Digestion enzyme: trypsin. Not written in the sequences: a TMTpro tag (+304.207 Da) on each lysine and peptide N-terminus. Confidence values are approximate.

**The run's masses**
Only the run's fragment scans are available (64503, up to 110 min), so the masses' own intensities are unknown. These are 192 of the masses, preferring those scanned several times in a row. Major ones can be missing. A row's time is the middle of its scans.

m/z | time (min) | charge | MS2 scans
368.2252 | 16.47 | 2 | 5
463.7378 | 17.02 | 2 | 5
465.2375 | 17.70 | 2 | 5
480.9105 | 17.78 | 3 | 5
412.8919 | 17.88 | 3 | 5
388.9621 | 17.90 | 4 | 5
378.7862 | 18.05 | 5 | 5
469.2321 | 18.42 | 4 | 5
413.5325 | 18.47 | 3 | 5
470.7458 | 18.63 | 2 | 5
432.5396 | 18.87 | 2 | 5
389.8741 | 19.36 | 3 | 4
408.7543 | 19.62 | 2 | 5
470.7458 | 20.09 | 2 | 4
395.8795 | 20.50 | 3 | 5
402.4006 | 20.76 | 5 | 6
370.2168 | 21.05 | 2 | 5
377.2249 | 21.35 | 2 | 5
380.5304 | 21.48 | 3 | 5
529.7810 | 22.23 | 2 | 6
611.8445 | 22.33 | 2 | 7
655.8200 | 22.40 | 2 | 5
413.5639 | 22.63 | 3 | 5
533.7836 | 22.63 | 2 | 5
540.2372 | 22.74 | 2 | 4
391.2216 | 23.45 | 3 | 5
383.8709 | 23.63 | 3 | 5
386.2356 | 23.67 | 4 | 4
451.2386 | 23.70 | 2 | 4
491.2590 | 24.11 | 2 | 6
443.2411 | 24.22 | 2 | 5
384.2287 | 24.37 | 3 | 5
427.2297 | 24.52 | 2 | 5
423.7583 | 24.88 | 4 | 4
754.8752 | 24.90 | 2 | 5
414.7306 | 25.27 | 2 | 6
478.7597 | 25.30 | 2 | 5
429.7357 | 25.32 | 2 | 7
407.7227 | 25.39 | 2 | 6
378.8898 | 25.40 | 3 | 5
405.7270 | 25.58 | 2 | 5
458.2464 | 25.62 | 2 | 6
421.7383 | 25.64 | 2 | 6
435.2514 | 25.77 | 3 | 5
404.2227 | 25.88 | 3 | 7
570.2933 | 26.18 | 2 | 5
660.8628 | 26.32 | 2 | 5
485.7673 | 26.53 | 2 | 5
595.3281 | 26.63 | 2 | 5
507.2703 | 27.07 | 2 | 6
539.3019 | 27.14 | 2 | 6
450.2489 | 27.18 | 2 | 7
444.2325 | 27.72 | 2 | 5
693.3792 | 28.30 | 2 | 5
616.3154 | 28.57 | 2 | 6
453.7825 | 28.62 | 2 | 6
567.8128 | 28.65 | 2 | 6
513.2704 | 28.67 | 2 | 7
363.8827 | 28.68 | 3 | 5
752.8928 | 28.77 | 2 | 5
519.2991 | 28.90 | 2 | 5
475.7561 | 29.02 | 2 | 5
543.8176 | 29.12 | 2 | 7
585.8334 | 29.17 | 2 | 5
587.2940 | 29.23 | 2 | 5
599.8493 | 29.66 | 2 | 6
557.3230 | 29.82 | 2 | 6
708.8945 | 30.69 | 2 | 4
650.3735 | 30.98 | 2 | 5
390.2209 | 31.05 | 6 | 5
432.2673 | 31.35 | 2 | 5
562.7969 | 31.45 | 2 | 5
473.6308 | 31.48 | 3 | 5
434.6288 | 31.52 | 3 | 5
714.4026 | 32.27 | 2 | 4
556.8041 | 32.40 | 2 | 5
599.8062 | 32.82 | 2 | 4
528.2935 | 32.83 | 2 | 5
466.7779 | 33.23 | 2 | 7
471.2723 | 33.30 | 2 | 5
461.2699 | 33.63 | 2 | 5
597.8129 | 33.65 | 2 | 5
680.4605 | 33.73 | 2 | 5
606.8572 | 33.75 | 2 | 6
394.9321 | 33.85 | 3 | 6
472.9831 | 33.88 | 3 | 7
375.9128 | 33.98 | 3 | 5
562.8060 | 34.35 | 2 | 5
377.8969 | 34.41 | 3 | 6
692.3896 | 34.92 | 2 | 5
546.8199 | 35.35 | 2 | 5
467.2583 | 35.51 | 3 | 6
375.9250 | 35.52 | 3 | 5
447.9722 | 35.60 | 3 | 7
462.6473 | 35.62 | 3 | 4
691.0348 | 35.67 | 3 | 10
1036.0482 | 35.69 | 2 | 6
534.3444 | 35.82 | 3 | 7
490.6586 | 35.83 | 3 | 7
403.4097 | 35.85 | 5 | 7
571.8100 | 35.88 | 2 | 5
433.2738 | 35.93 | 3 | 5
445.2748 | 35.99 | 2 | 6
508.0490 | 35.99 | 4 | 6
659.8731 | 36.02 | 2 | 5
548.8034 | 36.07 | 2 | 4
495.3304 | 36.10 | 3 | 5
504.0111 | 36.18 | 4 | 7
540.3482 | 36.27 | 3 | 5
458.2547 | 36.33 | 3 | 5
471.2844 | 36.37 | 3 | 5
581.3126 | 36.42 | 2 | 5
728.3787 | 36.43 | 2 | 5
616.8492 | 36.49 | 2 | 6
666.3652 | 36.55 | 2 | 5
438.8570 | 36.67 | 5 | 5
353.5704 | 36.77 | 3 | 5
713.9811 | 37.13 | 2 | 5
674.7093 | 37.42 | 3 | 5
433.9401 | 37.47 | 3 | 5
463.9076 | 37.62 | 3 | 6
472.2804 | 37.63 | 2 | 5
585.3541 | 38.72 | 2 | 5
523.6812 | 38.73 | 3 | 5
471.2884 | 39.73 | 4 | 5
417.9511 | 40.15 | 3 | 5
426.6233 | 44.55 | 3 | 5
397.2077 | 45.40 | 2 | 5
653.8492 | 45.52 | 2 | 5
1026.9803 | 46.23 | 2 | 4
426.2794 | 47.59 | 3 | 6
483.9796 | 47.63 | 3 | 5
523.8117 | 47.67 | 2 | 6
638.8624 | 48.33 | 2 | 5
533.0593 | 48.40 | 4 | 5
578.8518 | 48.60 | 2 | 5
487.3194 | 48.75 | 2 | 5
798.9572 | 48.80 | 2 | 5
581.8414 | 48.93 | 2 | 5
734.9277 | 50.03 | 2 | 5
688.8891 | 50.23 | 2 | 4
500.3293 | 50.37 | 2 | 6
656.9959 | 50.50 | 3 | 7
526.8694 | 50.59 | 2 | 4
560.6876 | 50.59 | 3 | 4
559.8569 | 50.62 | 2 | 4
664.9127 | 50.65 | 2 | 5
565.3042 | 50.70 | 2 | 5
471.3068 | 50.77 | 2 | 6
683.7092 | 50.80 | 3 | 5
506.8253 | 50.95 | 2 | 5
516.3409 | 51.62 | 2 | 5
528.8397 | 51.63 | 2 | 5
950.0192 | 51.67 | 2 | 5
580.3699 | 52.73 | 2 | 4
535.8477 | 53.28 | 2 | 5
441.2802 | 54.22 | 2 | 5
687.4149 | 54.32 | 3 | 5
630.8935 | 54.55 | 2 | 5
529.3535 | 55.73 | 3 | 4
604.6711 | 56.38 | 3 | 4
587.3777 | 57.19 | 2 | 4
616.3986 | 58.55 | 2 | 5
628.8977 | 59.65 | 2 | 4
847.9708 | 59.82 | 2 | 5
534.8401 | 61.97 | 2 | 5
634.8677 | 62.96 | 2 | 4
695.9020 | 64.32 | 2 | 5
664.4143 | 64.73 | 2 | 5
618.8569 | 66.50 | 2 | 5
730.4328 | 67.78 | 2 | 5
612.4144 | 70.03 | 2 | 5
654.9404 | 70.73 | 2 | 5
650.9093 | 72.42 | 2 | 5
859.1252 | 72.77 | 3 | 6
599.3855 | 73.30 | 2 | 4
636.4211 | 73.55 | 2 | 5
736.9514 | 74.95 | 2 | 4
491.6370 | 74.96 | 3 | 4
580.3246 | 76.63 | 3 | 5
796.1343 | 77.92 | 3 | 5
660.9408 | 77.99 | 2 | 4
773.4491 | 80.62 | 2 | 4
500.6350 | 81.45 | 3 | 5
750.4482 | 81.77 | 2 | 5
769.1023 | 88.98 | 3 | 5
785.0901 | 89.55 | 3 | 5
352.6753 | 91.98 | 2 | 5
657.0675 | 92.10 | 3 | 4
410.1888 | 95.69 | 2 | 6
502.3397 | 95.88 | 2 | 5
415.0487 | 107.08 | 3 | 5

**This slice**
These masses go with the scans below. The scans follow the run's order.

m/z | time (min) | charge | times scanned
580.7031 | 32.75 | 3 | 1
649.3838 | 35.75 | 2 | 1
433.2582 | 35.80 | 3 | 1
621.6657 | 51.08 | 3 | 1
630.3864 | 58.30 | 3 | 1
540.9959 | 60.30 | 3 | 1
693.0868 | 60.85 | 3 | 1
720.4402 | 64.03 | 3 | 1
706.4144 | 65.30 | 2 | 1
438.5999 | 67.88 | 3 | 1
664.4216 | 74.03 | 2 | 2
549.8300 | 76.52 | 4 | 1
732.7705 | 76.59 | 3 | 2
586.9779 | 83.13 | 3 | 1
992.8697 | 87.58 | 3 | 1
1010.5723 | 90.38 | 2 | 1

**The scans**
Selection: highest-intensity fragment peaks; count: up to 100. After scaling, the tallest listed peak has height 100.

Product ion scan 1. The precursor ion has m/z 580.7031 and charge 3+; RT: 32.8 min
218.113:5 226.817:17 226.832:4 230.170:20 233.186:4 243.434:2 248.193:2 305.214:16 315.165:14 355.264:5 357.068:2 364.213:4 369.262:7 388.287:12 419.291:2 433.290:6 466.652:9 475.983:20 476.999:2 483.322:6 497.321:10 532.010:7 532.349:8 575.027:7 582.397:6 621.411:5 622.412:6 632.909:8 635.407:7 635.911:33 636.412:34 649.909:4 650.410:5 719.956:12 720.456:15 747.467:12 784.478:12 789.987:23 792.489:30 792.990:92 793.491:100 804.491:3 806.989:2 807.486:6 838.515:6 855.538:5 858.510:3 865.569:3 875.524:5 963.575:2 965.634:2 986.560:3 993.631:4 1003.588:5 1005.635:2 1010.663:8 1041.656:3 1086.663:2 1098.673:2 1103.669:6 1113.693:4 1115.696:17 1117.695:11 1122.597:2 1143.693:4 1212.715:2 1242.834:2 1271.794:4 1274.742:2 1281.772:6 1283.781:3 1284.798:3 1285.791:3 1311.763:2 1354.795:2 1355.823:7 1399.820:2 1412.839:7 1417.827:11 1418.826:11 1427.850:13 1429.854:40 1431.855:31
Fragment ions: [(218.113, "y2"), (315.165, "y3"), (747.467, "y4"), (875.524, "y5"), (1003.588, "y6"), (369.262, "b1(2+)"), (865.569, "b2"), (433.290, "b2(2+)"), (993.631, "b3"), (497.321, "b3(2+)"), (986.560, "y6-17"), (965.634, "a3"), (575.027, "precursor-17(3+)"), (305.214, "tag ion")]
Proposed sequence: KQQKPAQ
Match confidence: highly likely, 90%
Lower-ranked matches: none found

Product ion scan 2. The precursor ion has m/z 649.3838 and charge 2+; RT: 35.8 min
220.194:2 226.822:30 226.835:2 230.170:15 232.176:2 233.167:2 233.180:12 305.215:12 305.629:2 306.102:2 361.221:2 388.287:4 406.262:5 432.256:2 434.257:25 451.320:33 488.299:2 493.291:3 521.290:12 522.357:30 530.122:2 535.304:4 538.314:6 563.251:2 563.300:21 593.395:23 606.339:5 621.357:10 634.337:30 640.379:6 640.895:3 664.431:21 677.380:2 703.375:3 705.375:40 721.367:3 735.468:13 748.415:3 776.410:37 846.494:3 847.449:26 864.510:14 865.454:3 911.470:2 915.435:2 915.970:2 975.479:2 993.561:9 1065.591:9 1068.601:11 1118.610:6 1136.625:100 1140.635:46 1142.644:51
Fragment ions: [(451.320, "y1"), (522.357, "y2"), (593.395, "y3"), (664.431, "y4"), (735.468, "y5"), (864.510, "y6"), (434.257, "b1"), (563.300, "b2"), (634.337, "b3"), (705.375, "b4"), (776.410, "b5"), (847.449, "b6"), (846.494, "y6-18"), (406.262, "a1"), (535.304, "a2"), (606.339, "a3"), (677.380, "a4"), (748.415, "a5"), (640.379, "precursor-18(2+)"), (305.215, "tag ion")]
Proposed sequence: EEAAAAK
Match confidence: almost certain, 99%
Lower-ranked matches: none found

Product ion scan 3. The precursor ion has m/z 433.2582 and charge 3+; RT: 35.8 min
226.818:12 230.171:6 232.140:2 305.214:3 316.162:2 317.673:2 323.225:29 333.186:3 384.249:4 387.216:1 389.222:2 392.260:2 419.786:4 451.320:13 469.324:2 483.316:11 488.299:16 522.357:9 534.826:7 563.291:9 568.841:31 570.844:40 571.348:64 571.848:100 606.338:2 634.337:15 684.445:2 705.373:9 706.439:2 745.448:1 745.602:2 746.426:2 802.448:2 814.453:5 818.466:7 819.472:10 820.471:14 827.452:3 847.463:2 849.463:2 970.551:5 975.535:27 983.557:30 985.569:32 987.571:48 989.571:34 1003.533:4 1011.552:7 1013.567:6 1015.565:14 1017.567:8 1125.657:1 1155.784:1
Same neutral mass as scan 2, in a different charge state and at about the same time. The peaks in common include scan 2's b3, b4, y1 and y2.
Fragment ions: [(451.320, "y1"), (522.357, "y2"), (634.337, "b3"), (705.373, "b4"), (606.338, "a3"), (305.214, "tag ion")]
Proposed sequence: EEAAAAK
Match confidence: highly likely, 90%
Lower-ranked matches: none found

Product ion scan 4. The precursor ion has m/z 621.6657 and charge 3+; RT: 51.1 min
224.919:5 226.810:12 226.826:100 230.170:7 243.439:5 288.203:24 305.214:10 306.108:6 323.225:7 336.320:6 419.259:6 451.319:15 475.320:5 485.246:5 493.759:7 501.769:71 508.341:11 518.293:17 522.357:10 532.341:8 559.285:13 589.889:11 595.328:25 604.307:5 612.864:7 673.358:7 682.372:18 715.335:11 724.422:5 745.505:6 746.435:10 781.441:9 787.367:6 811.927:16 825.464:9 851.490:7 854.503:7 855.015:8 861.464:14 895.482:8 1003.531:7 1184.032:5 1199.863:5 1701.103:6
Fragment ions: [(288.203, "y2"), (518.293, "y4"), (501.769, "y8(2+)"), (559.285, "y9(2+)"), (419.259, "b1"), (532.341, "b2"), (746.435, "b4"), (861.464, "b5"), (673.358, "b9(2+)"), (485.246, "internal N[Deamidated]NRV"), (305.214, "tag ion")]
Proposed sequence: NLVDN[Deamidated]NRVDTEIR
Match confidence: almost certain, 99%
Lower-ranked matches: none found

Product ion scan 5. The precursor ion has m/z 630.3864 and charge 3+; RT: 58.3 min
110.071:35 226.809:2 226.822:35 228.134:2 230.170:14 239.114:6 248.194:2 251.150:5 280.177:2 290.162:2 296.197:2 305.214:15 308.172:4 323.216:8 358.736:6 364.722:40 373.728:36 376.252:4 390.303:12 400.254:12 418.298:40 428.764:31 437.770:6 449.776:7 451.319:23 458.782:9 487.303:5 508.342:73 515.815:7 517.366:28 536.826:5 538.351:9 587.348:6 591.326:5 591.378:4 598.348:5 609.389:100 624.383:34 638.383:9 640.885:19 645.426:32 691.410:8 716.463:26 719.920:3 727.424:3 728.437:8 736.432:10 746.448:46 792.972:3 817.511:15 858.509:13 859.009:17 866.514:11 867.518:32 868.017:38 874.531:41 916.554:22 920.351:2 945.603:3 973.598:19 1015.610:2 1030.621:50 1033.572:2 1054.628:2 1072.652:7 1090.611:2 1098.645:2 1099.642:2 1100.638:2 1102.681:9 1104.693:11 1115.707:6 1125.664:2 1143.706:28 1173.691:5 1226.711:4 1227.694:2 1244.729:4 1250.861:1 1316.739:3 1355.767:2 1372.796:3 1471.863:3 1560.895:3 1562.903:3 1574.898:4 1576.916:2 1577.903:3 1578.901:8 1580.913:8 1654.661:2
Fragment ions: [(451.319, "y1"), (508.342, "y2"), (609.389, "y3"), (746.448, "y4"), (373.728, "y4(2+)"), (916.554, "y6"), (458.782, "y6(2+)"), (1072.652, "y8"), (536.826, "y8(2+)"), (1173.691, "y9"), (587.348, "y9(2+)"), (1244.729, "y10"), (1372.796, "y11"), (1471.863, "y12"), (736.432, "y12(2+)"), (418.298, "b1"), (517.366, "b2"), (645.426, "b3"), (716.463, "b4"), (817.511, "b5"), (874.531, "b6"), (973.598, "b7"), (1030.621, "b8"), (1143.706, "b9"), (640.885, "b10(2+)"), (691.410, "b11(2+)"), (719.920, "b12(2+)"), (591.378, "y3-18"), (728.437, "y4-18"), (364.722, "y4-18(2+)"), (449.776, "y6-18(2+)"), (1054.628, "y8-18"), (1226.711, "y10-18"), (1227.694, "y10-17"), (1355.767, "y11-17"), (727.424, "y12-18(2+)"), (390.303, "a1"), (945.603, "a7"), (1115.707, "a9"), (624.383, "precursor-18(3+)"), (228.134, "internal VQ"), (239.114, "internal HT"), (251.150, "internal LH"), (308.172, "internal GLH"), (110.071, "Imm-H"), (305.214, "tag ion")]
Proposed sequence: IVQATGVGLHTGK
Match confidence: almost certain, 99%
Lower-ranked matches: none found

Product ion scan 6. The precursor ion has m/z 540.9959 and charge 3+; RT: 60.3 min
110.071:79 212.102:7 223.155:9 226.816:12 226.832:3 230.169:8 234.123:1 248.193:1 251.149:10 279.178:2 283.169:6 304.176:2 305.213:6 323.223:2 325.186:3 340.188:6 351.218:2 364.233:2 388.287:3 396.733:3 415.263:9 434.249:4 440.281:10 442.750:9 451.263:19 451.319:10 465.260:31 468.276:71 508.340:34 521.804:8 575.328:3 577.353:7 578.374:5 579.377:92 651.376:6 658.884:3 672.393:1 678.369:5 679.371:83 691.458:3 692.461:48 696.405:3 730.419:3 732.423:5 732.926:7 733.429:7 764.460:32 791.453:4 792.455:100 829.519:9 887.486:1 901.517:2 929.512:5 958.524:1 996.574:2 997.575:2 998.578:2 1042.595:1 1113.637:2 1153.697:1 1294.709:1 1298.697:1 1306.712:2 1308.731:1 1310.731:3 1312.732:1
Fragment ions: [(451.319, "y1"), (508.340, "y2"), (579.377, "y3"), (692.461, "y4"), (829.519, "y5"), (415.263, "y5(2+)"), (1153.697, "y8"), (577.353, "y8(2+)"), (468.276, "b1"), (679.371, "b3"), (792.455, "b4"), (929.512, "b5"), (465.260, "b5(2+)"), (1042.595, "b6"), (521.804, "b6(2+)"), (1113.637, "b7"), (440.281, "a1"), (651.376, "a3"), (764.460, "a4"), (901.517, "a5"), (212.102, "internal PN"), (223.155, "internal LH-28"), (251.149, "internal LH"), (325.186, "internal PNL"), (364.233, "internal LHL"), (575.328, "internal PNLHL"), (110.071, "Imm-H"), (305.213, "tag ion")]
Proposed sequence: YPNLHLAGK
Match confidence: almost certain, 99%
Lower-ranked matches: none found

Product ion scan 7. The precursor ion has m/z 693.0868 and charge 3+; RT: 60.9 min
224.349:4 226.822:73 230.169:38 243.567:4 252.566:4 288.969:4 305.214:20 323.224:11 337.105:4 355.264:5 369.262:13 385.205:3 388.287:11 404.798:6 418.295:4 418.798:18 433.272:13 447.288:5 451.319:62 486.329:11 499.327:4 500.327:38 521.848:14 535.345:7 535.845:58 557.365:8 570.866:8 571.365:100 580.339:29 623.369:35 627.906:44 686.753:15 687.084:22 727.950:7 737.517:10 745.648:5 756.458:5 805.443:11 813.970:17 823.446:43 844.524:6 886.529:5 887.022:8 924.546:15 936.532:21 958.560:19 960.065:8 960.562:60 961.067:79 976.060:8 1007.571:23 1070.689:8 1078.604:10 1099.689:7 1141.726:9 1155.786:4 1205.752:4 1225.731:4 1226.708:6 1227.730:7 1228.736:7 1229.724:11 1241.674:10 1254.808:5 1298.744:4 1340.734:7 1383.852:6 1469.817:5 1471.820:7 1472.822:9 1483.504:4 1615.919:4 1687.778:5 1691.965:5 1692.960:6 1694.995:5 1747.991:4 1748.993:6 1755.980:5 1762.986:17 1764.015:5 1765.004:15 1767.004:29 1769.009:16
Fragment ions: [(451.319, "y1"), (623.369, "y3"), (823.446, "y5"), (936.532, "y6"), (1007.571, "y7"), (1078.604, "y8"), (1241.674, "y9"), (1340.734, "y10"), (737.517, "b1"), (369.262, "b1(2+)"), (418.798, "b2(2+)"), (500.327, "b3(2+)"), (1070.689, "b4"), (535.845, "b4(2+)"), (1141.726, "b5"), (571.365, "b5(2+)"), (1254.808, "b6"), (627.906, "b6(2+)"), (1383.852, "b7"), (727.950, "b8(2+)"), (756.458, "b9(2+)"), (813.970, "b10(2+)"), (805.443, "y5-18"), (687.084, "precursor-18(3+)"), (305.214, "tag ion")]
Proposed sequence: KVYAAIEAGDK
Match confidence: almost certain, 99%
Lower-ranked matches: none found

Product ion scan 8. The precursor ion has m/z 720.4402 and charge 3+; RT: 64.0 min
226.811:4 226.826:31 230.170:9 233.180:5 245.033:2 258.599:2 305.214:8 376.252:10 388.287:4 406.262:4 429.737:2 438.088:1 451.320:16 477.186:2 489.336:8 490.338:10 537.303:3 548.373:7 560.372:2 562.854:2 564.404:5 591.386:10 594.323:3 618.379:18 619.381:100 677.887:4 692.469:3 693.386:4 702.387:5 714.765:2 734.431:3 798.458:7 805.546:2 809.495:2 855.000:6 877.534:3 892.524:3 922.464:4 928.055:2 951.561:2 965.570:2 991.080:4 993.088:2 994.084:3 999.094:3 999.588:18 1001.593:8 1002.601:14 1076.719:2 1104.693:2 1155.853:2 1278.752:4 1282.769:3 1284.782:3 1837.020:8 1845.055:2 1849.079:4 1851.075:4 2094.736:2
Fragment ions: [(451.320, "y1"), (564.404, "y2"), (692.469, "y3"), (805.546, "y4"), (877.534, "y10(2+)"), (406.262, "b1"), (537.303, "b2"), (594.323, "b3"), (922.464, "b6"), (677.887, "b7(2+)"), (734.431, "b8(2+)"), (798.458, "b9(2+)"), (855.000, "b10(2+)"), (714.765, "precursor-17(3+)"), (305.214, "tag ion")]
Proposed sequence: TMGVNDKLQIK
Match confidence: almost certain, 99%
Lower-ranked matches: none found

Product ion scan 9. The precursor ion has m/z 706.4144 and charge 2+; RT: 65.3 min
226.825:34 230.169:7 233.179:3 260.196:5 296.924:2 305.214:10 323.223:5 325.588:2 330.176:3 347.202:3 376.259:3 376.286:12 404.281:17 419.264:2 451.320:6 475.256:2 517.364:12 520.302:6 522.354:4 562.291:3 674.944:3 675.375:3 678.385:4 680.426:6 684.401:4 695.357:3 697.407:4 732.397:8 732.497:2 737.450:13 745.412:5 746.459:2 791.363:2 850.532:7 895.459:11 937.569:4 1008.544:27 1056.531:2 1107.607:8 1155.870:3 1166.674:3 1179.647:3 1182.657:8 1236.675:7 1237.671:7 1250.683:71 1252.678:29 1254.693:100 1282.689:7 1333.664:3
Fragment ions: [(347.202, "y3"), (475.256, "y4"), (562.291, "y5"), (675.375, "y6"), (732.397, "y7"), (895.459, "y8"), (1008.544, "y9"), (404.281, "b1"), (517.364, "b2"), (680.426, "b3"), (737.450, "b4"), (850.532, "b5"), (937.569, "b6"), (1166.674, "b8"), (330.176, "y3-17"), (376.286, "a1"), (697.407, "precursor-18(2+)"), (305.214, "tag ion")]
Proposed sequence: VLYGLSQTAR
Match confidence: almost certain, 99%
Lower-ranked matches: none found

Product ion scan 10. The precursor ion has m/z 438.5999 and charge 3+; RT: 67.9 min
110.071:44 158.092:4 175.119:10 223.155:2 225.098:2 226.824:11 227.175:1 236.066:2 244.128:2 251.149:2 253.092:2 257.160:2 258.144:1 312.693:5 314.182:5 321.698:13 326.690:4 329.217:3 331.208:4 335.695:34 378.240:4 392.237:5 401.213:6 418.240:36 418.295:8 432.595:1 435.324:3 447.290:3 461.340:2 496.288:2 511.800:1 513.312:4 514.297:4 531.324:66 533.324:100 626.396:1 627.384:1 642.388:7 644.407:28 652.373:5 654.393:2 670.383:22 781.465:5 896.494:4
Fragment ions: [(175.119, "y1"), (331.208, "y3"), (418.240, "y4"), (531.324, "y5"), (644.407, "y6"), (781.465, "y7"), (896.494, "y8"), (418.295, "b1"), (533.324, "b2"), (670.383, "b3"), (335.695, "b3(2+)"), (392.237, "b4(2+)"), (158.092, "y1-17"), (257.160, "y2-17"), (314.182, "y3-17"), (401.213, "y4-17"), (513.312, "y5-18"), (514.297, "y5-17"), (626.396, "y6-18"), (627.384, "y6-17"), (652.373, "b3-18"), (326.690, "b3-18(2+)"), (511.800, "b7-18(2+)"), (642.388, "a3"), (432.595, "precursor-18(3+)"), (223.155, "internal HL-28"), (225.098, "internal DH-28"), (227.175, "internal LL"), (244.128, "internal SGV"), (251.149, "internal HL"), (253.092, "internal DH"), (258.144, "internal LSG"), (110.071, "Imm-H")]
Proposed sequence: LDHLLSGVR
Match confidence: almost certain, 99%
Lower-ranked matches: none found

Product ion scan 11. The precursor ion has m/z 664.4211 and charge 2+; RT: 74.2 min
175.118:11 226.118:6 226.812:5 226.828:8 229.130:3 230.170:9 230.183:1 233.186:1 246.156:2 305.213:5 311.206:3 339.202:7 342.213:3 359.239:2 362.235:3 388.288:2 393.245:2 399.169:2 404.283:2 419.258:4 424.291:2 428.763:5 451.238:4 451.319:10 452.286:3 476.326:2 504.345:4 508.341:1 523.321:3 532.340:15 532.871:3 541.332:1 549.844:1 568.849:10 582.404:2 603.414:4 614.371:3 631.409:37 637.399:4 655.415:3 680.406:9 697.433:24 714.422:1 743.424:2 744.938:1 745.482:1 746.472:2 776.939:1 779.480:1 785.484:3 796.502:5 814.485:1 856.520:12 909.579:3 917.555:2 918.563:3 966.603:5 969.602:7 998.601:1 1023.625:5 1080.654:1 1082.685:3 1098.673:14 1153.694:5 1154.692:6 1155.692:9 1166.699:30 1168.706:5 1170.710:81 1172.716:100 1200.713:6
Fragment ions: [(175.118, "y1"), (246.156, "y2"), (359.239, "y3"), (697.433, "y7"), (796.502, "y8"), (909.579, "y9"), (966.603, "y10"), (362.235, "b1"), (419.258, "b2"), (532.340, "b3"), (631.409, "b4"), (785.484, "b6"), (856.520, "b7"), (969.602, "b8"), (1082.685, "b9"), (229.130, "y2-17"), (342.213, "y3-17"), (680.406, "y7-17"), (779.480, "y8-17"), (504.345, "a3"), (603.414, "a4"), (655.415, "precursor-18(2+)"), (226.118, "internal PGA"), (339.202, "internal PGAL"), (452.286, "internal PGALL"), (523.321, "internal PGALLA"), (305.213, "tag ion")]
Proposed sequence: GGLVPGALLAR
Match confidence: almost certain, 99%
Lower-ranked matches: none found

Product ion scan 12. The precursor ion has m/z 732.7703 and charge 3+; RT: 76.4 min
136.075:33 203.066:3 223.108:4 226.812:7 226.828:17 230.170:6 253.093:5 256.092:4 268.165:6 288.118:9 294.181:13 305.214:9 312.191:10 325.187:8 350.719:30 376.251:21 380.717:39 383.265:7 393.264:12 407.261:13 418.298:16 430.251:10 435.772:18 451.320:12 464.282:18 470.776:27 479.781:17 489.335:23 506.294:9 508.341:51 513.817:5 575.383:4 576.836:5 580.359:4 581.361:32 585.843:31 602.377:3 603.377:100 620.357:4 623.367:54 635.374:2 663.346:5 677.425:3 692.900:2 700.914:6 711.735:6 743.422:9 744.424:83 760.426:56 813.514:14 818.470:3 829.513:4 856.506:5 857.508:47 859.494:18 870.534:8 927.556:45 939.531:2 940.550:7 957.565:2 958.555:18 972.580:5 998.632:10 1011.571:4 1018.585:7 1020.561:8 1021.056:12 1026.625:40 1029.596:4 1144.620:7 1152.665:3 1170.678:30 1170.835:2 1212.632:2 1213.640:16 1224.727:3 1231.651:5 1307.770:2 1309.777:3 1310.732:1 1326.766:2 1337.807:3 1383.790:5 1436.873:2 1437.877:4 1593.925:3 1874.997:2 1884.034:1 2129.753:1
Fragment ions: [(451.320, "y1"), (508.341, "y2"), (623.367, "y3"), (760.426, "y4"), (380.717, "y4(2+)"), (859.494, "y5"), (430.251, "y5(2+)"), (972.580, "y6"), (1170.678, "y8"), (585.843, "y8(2+)"), (635.374, "y9(2+)"), (1326.766, "y10"), (1383.790, "y11"), (1593.925, "y13"), (376.251, "b1"), (489.335, "b2"), (603.377, "b3"), (813.514, "b5"), (870.534, "b6"), (927.556, "b7"), (1026.625, "b8"), (1224.727, "b10"), (1337.807, "b11"), (1436.873, "b12"), (1152.665, "y8-18"), (576.836, "y8-18(2+)"), (575.383, "a3"), (998.632, "a8"), (253.093, "internal HD"), (268.165, "internal PLG"), (294.181, "internal PTL-18"), (312.191, "internal PTL"), (325.187, "internal INP"), (663.346, "internal PTLVHD"), (305.214, "tag ion")]
Proposed sequence: AINPLGGVPTLVHDGK
Match confidence: almost certain, 99%
Lower-ranked matches: none found

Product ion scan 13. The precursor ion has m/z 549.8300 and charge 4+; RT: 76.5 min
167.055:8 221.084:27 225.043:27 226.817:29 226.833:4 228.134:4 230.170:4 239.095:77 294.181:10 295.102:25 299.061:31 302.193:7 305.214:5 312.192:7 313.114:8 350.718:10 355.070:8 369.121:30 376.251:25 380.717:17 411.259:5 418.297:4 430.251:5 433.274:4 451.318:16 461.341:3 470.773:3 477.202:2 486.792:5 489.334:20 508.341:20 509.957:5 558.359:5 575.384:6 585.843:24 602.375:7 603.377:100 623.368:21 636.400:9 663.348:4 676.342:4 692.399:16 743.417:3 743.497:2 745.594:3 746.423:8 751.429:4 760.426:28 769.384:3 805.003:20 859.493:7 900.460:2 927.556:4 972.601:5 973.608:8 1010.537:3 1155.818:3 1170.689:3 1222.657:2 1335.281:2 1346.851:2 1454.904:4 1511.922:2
Same neutral mass as scan 12, at another charge and at about the same time. The peaks in common include scan 12's y1, y2, y3, y4, y4(2+), y5, y5(2+) and y8(2+).
Fragment ions: [(451.318, "y1"), (508.341, "y2"), (623.368, "y3"), (760.426, "y4"), (380.717, "y4(2+)"), (859.493, "y5"), (430.251, "y5(2+)"), (486.792, "y6(2+)"), (585.843, "y8(2+)"), (692.399, "y11(2+)"), (376.251, "b1"), (489.334, "b2"), (603.377, "b3"), (927.556, "b7"), (461.341, "a2"), (575.384, "a3"), (228.134, "internal IN"), (294.181, "internal PTL-18"), (312.192, "internal PTL"), (411.259, "internal VPTL"), (663.348, "internal PTLVHD"), (305.214, "tag ion")]
Proposed sequence: AINPLGGVPTLVHDGK
Match confidence: almost certain, 99%
Lower-ranked matches: none found

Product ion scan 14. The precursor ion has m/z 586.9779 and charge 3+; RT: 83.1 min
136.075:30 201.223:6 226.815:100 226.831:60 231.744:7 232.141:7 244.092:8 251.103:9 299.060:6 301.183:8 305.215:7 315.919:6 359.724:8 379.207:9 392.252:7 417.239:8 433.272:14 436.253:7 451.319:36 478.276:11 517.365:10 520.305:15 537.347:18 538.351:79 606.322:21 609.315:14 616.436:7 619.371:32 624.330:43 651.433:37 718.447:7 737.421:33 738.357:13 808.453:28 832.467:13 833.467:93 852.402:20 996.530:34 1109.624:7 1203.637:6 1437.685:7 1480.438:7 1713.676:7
Fragment ions: [(232.141, "y2"), (379.207, "y3"), (478.276, "y4"), (609.315, "y5"), (738.357, "y6"), (852.402, "y7"), (436.253, "b1"), (624.330, "b3"), (737.421, "b4"), (808.453, "b5"), (606.322, "b3-18"), (305.215, "tag ion")]
Proposed sequence: MTSLAVNEMVFGR
Match confidence: almost certain, 99%
Lower-ranked matches: none found

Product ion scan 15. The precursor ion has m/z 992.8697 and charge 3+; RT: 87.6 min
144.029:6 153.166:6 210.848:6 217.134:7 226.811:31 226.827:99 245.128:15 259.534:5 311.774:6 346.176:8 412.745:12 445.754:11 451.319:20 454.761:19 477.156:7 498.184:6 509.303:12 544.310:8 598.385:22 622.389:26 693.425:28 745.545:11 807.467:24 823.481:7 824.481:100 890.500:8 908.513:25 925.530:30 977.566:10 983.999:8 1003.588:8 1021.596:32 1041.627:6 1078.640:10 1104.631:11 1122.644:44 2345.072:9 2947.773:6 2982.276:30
Fragment ions: [(451.319, "y1"), (598.385, "y2"), (824.481, "y4"), (412.745, "y4(2+)"), (925.530, "y5"), (509.303, "b2"), (622.389, "b3"), (693.425, "b4"), (807.467, "b5"), (908.513, "b6"), (1021.596, "b7"), (1122.644, "b8"), (890.500, "b6-18"), (1003.588, "b7-18"), (1104.631, "b8-18"), (217.134, "internal PF-28"), (245.128, "internal PF"), (346.176, "internal TPF")]
Proposed sequence: GFIANTLTPFVGDANTQTPEFK
Match confidence: almost certain, 99%
Lower-ranked matches: none found

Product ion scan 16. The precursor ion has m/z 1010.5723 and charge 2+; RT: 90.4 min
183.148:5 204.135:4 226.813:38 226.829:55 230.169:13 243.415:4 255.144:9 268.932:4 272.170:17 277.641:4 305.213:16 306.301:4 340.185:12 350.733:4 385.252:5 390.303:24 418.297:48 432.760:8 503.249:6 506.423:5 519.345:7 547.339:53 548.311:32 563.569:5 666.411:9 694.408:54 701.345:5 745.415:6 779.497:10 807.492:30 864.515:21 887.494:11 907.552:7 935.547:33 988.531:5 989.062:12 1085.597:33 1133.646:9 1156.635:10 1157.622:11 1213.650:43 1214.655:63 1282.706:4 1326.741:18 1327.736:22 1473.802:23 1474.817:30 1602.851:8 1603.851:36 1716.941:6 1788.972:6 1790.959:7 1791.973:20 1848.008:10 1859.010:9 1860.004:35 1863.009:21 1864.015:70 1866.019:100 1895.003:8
Fragment ions: [(272.170, "y2"), (385.252, "y3"), (548.311, "y4"), (887.494, "y7"), (988.531, "y8"), (1085.597, "y9"), (1156.635, "y10"), (1213.650, "y11"), (1326.741, "y12"), (1473.802, "y13"), (1602.851, "y14"), (418.297, "b1"), (547.339, "b2"), (694.408, "b3"), (807.492, "b4"), (864.515, "b5"), (935.547, "b6"), (1133.646, "b8"), (255.144, "y2-17"), (390.303, "a1"), (519.345, "a2"), (666.411, "a3"), (779.497, "a4"), (907.552, "a6"), (340.185, "internal PLE"), (503.249, "internal PLEY"), (701.345, "internal PTPLEY"), (305.213, "tag ion"), (1214.655, "y11+i"), (1327.736, "y12+i"), (1474.817, "y13+i")]
Proposed sequence: LEFIGAPTPLEYLPR
Match confidence: almost certain, 99%
Lower-ranked matches: none found

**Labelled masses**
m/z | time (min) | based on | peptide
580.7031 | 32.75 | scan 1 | KQQKPAQ
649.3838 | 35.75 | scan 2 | EEAAAAK
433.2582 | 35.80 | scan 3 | EEAAAAK
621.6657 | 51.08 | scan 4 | NLVDN[Deamidated]NRVDTEIR
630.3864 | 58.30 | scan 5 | IVQATGVGLHTGK
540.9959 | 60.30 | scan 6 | YPNLHLAGK
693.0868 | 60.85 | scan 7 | KVYAAIEAGDK
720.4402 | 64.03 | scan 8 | TMGVNDKLQIK
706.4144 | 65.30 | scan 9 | VLYGLSQTAR
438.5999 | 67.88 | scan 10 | LDHLLSGVR
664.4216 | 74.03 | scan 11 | GGLVPGALLAR
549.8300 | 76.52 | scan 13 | AINPLGGVPTLVHDGK
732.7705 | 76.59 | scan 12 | AINPLGGVPTLVHDGK
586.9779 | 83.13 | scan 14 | MTSLAVNEMVFGR
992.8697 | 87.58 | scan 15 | GFIANTLTPFVGDANTQTPEFK
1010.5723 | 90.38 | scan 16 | LEFIGAPTPLEYLPR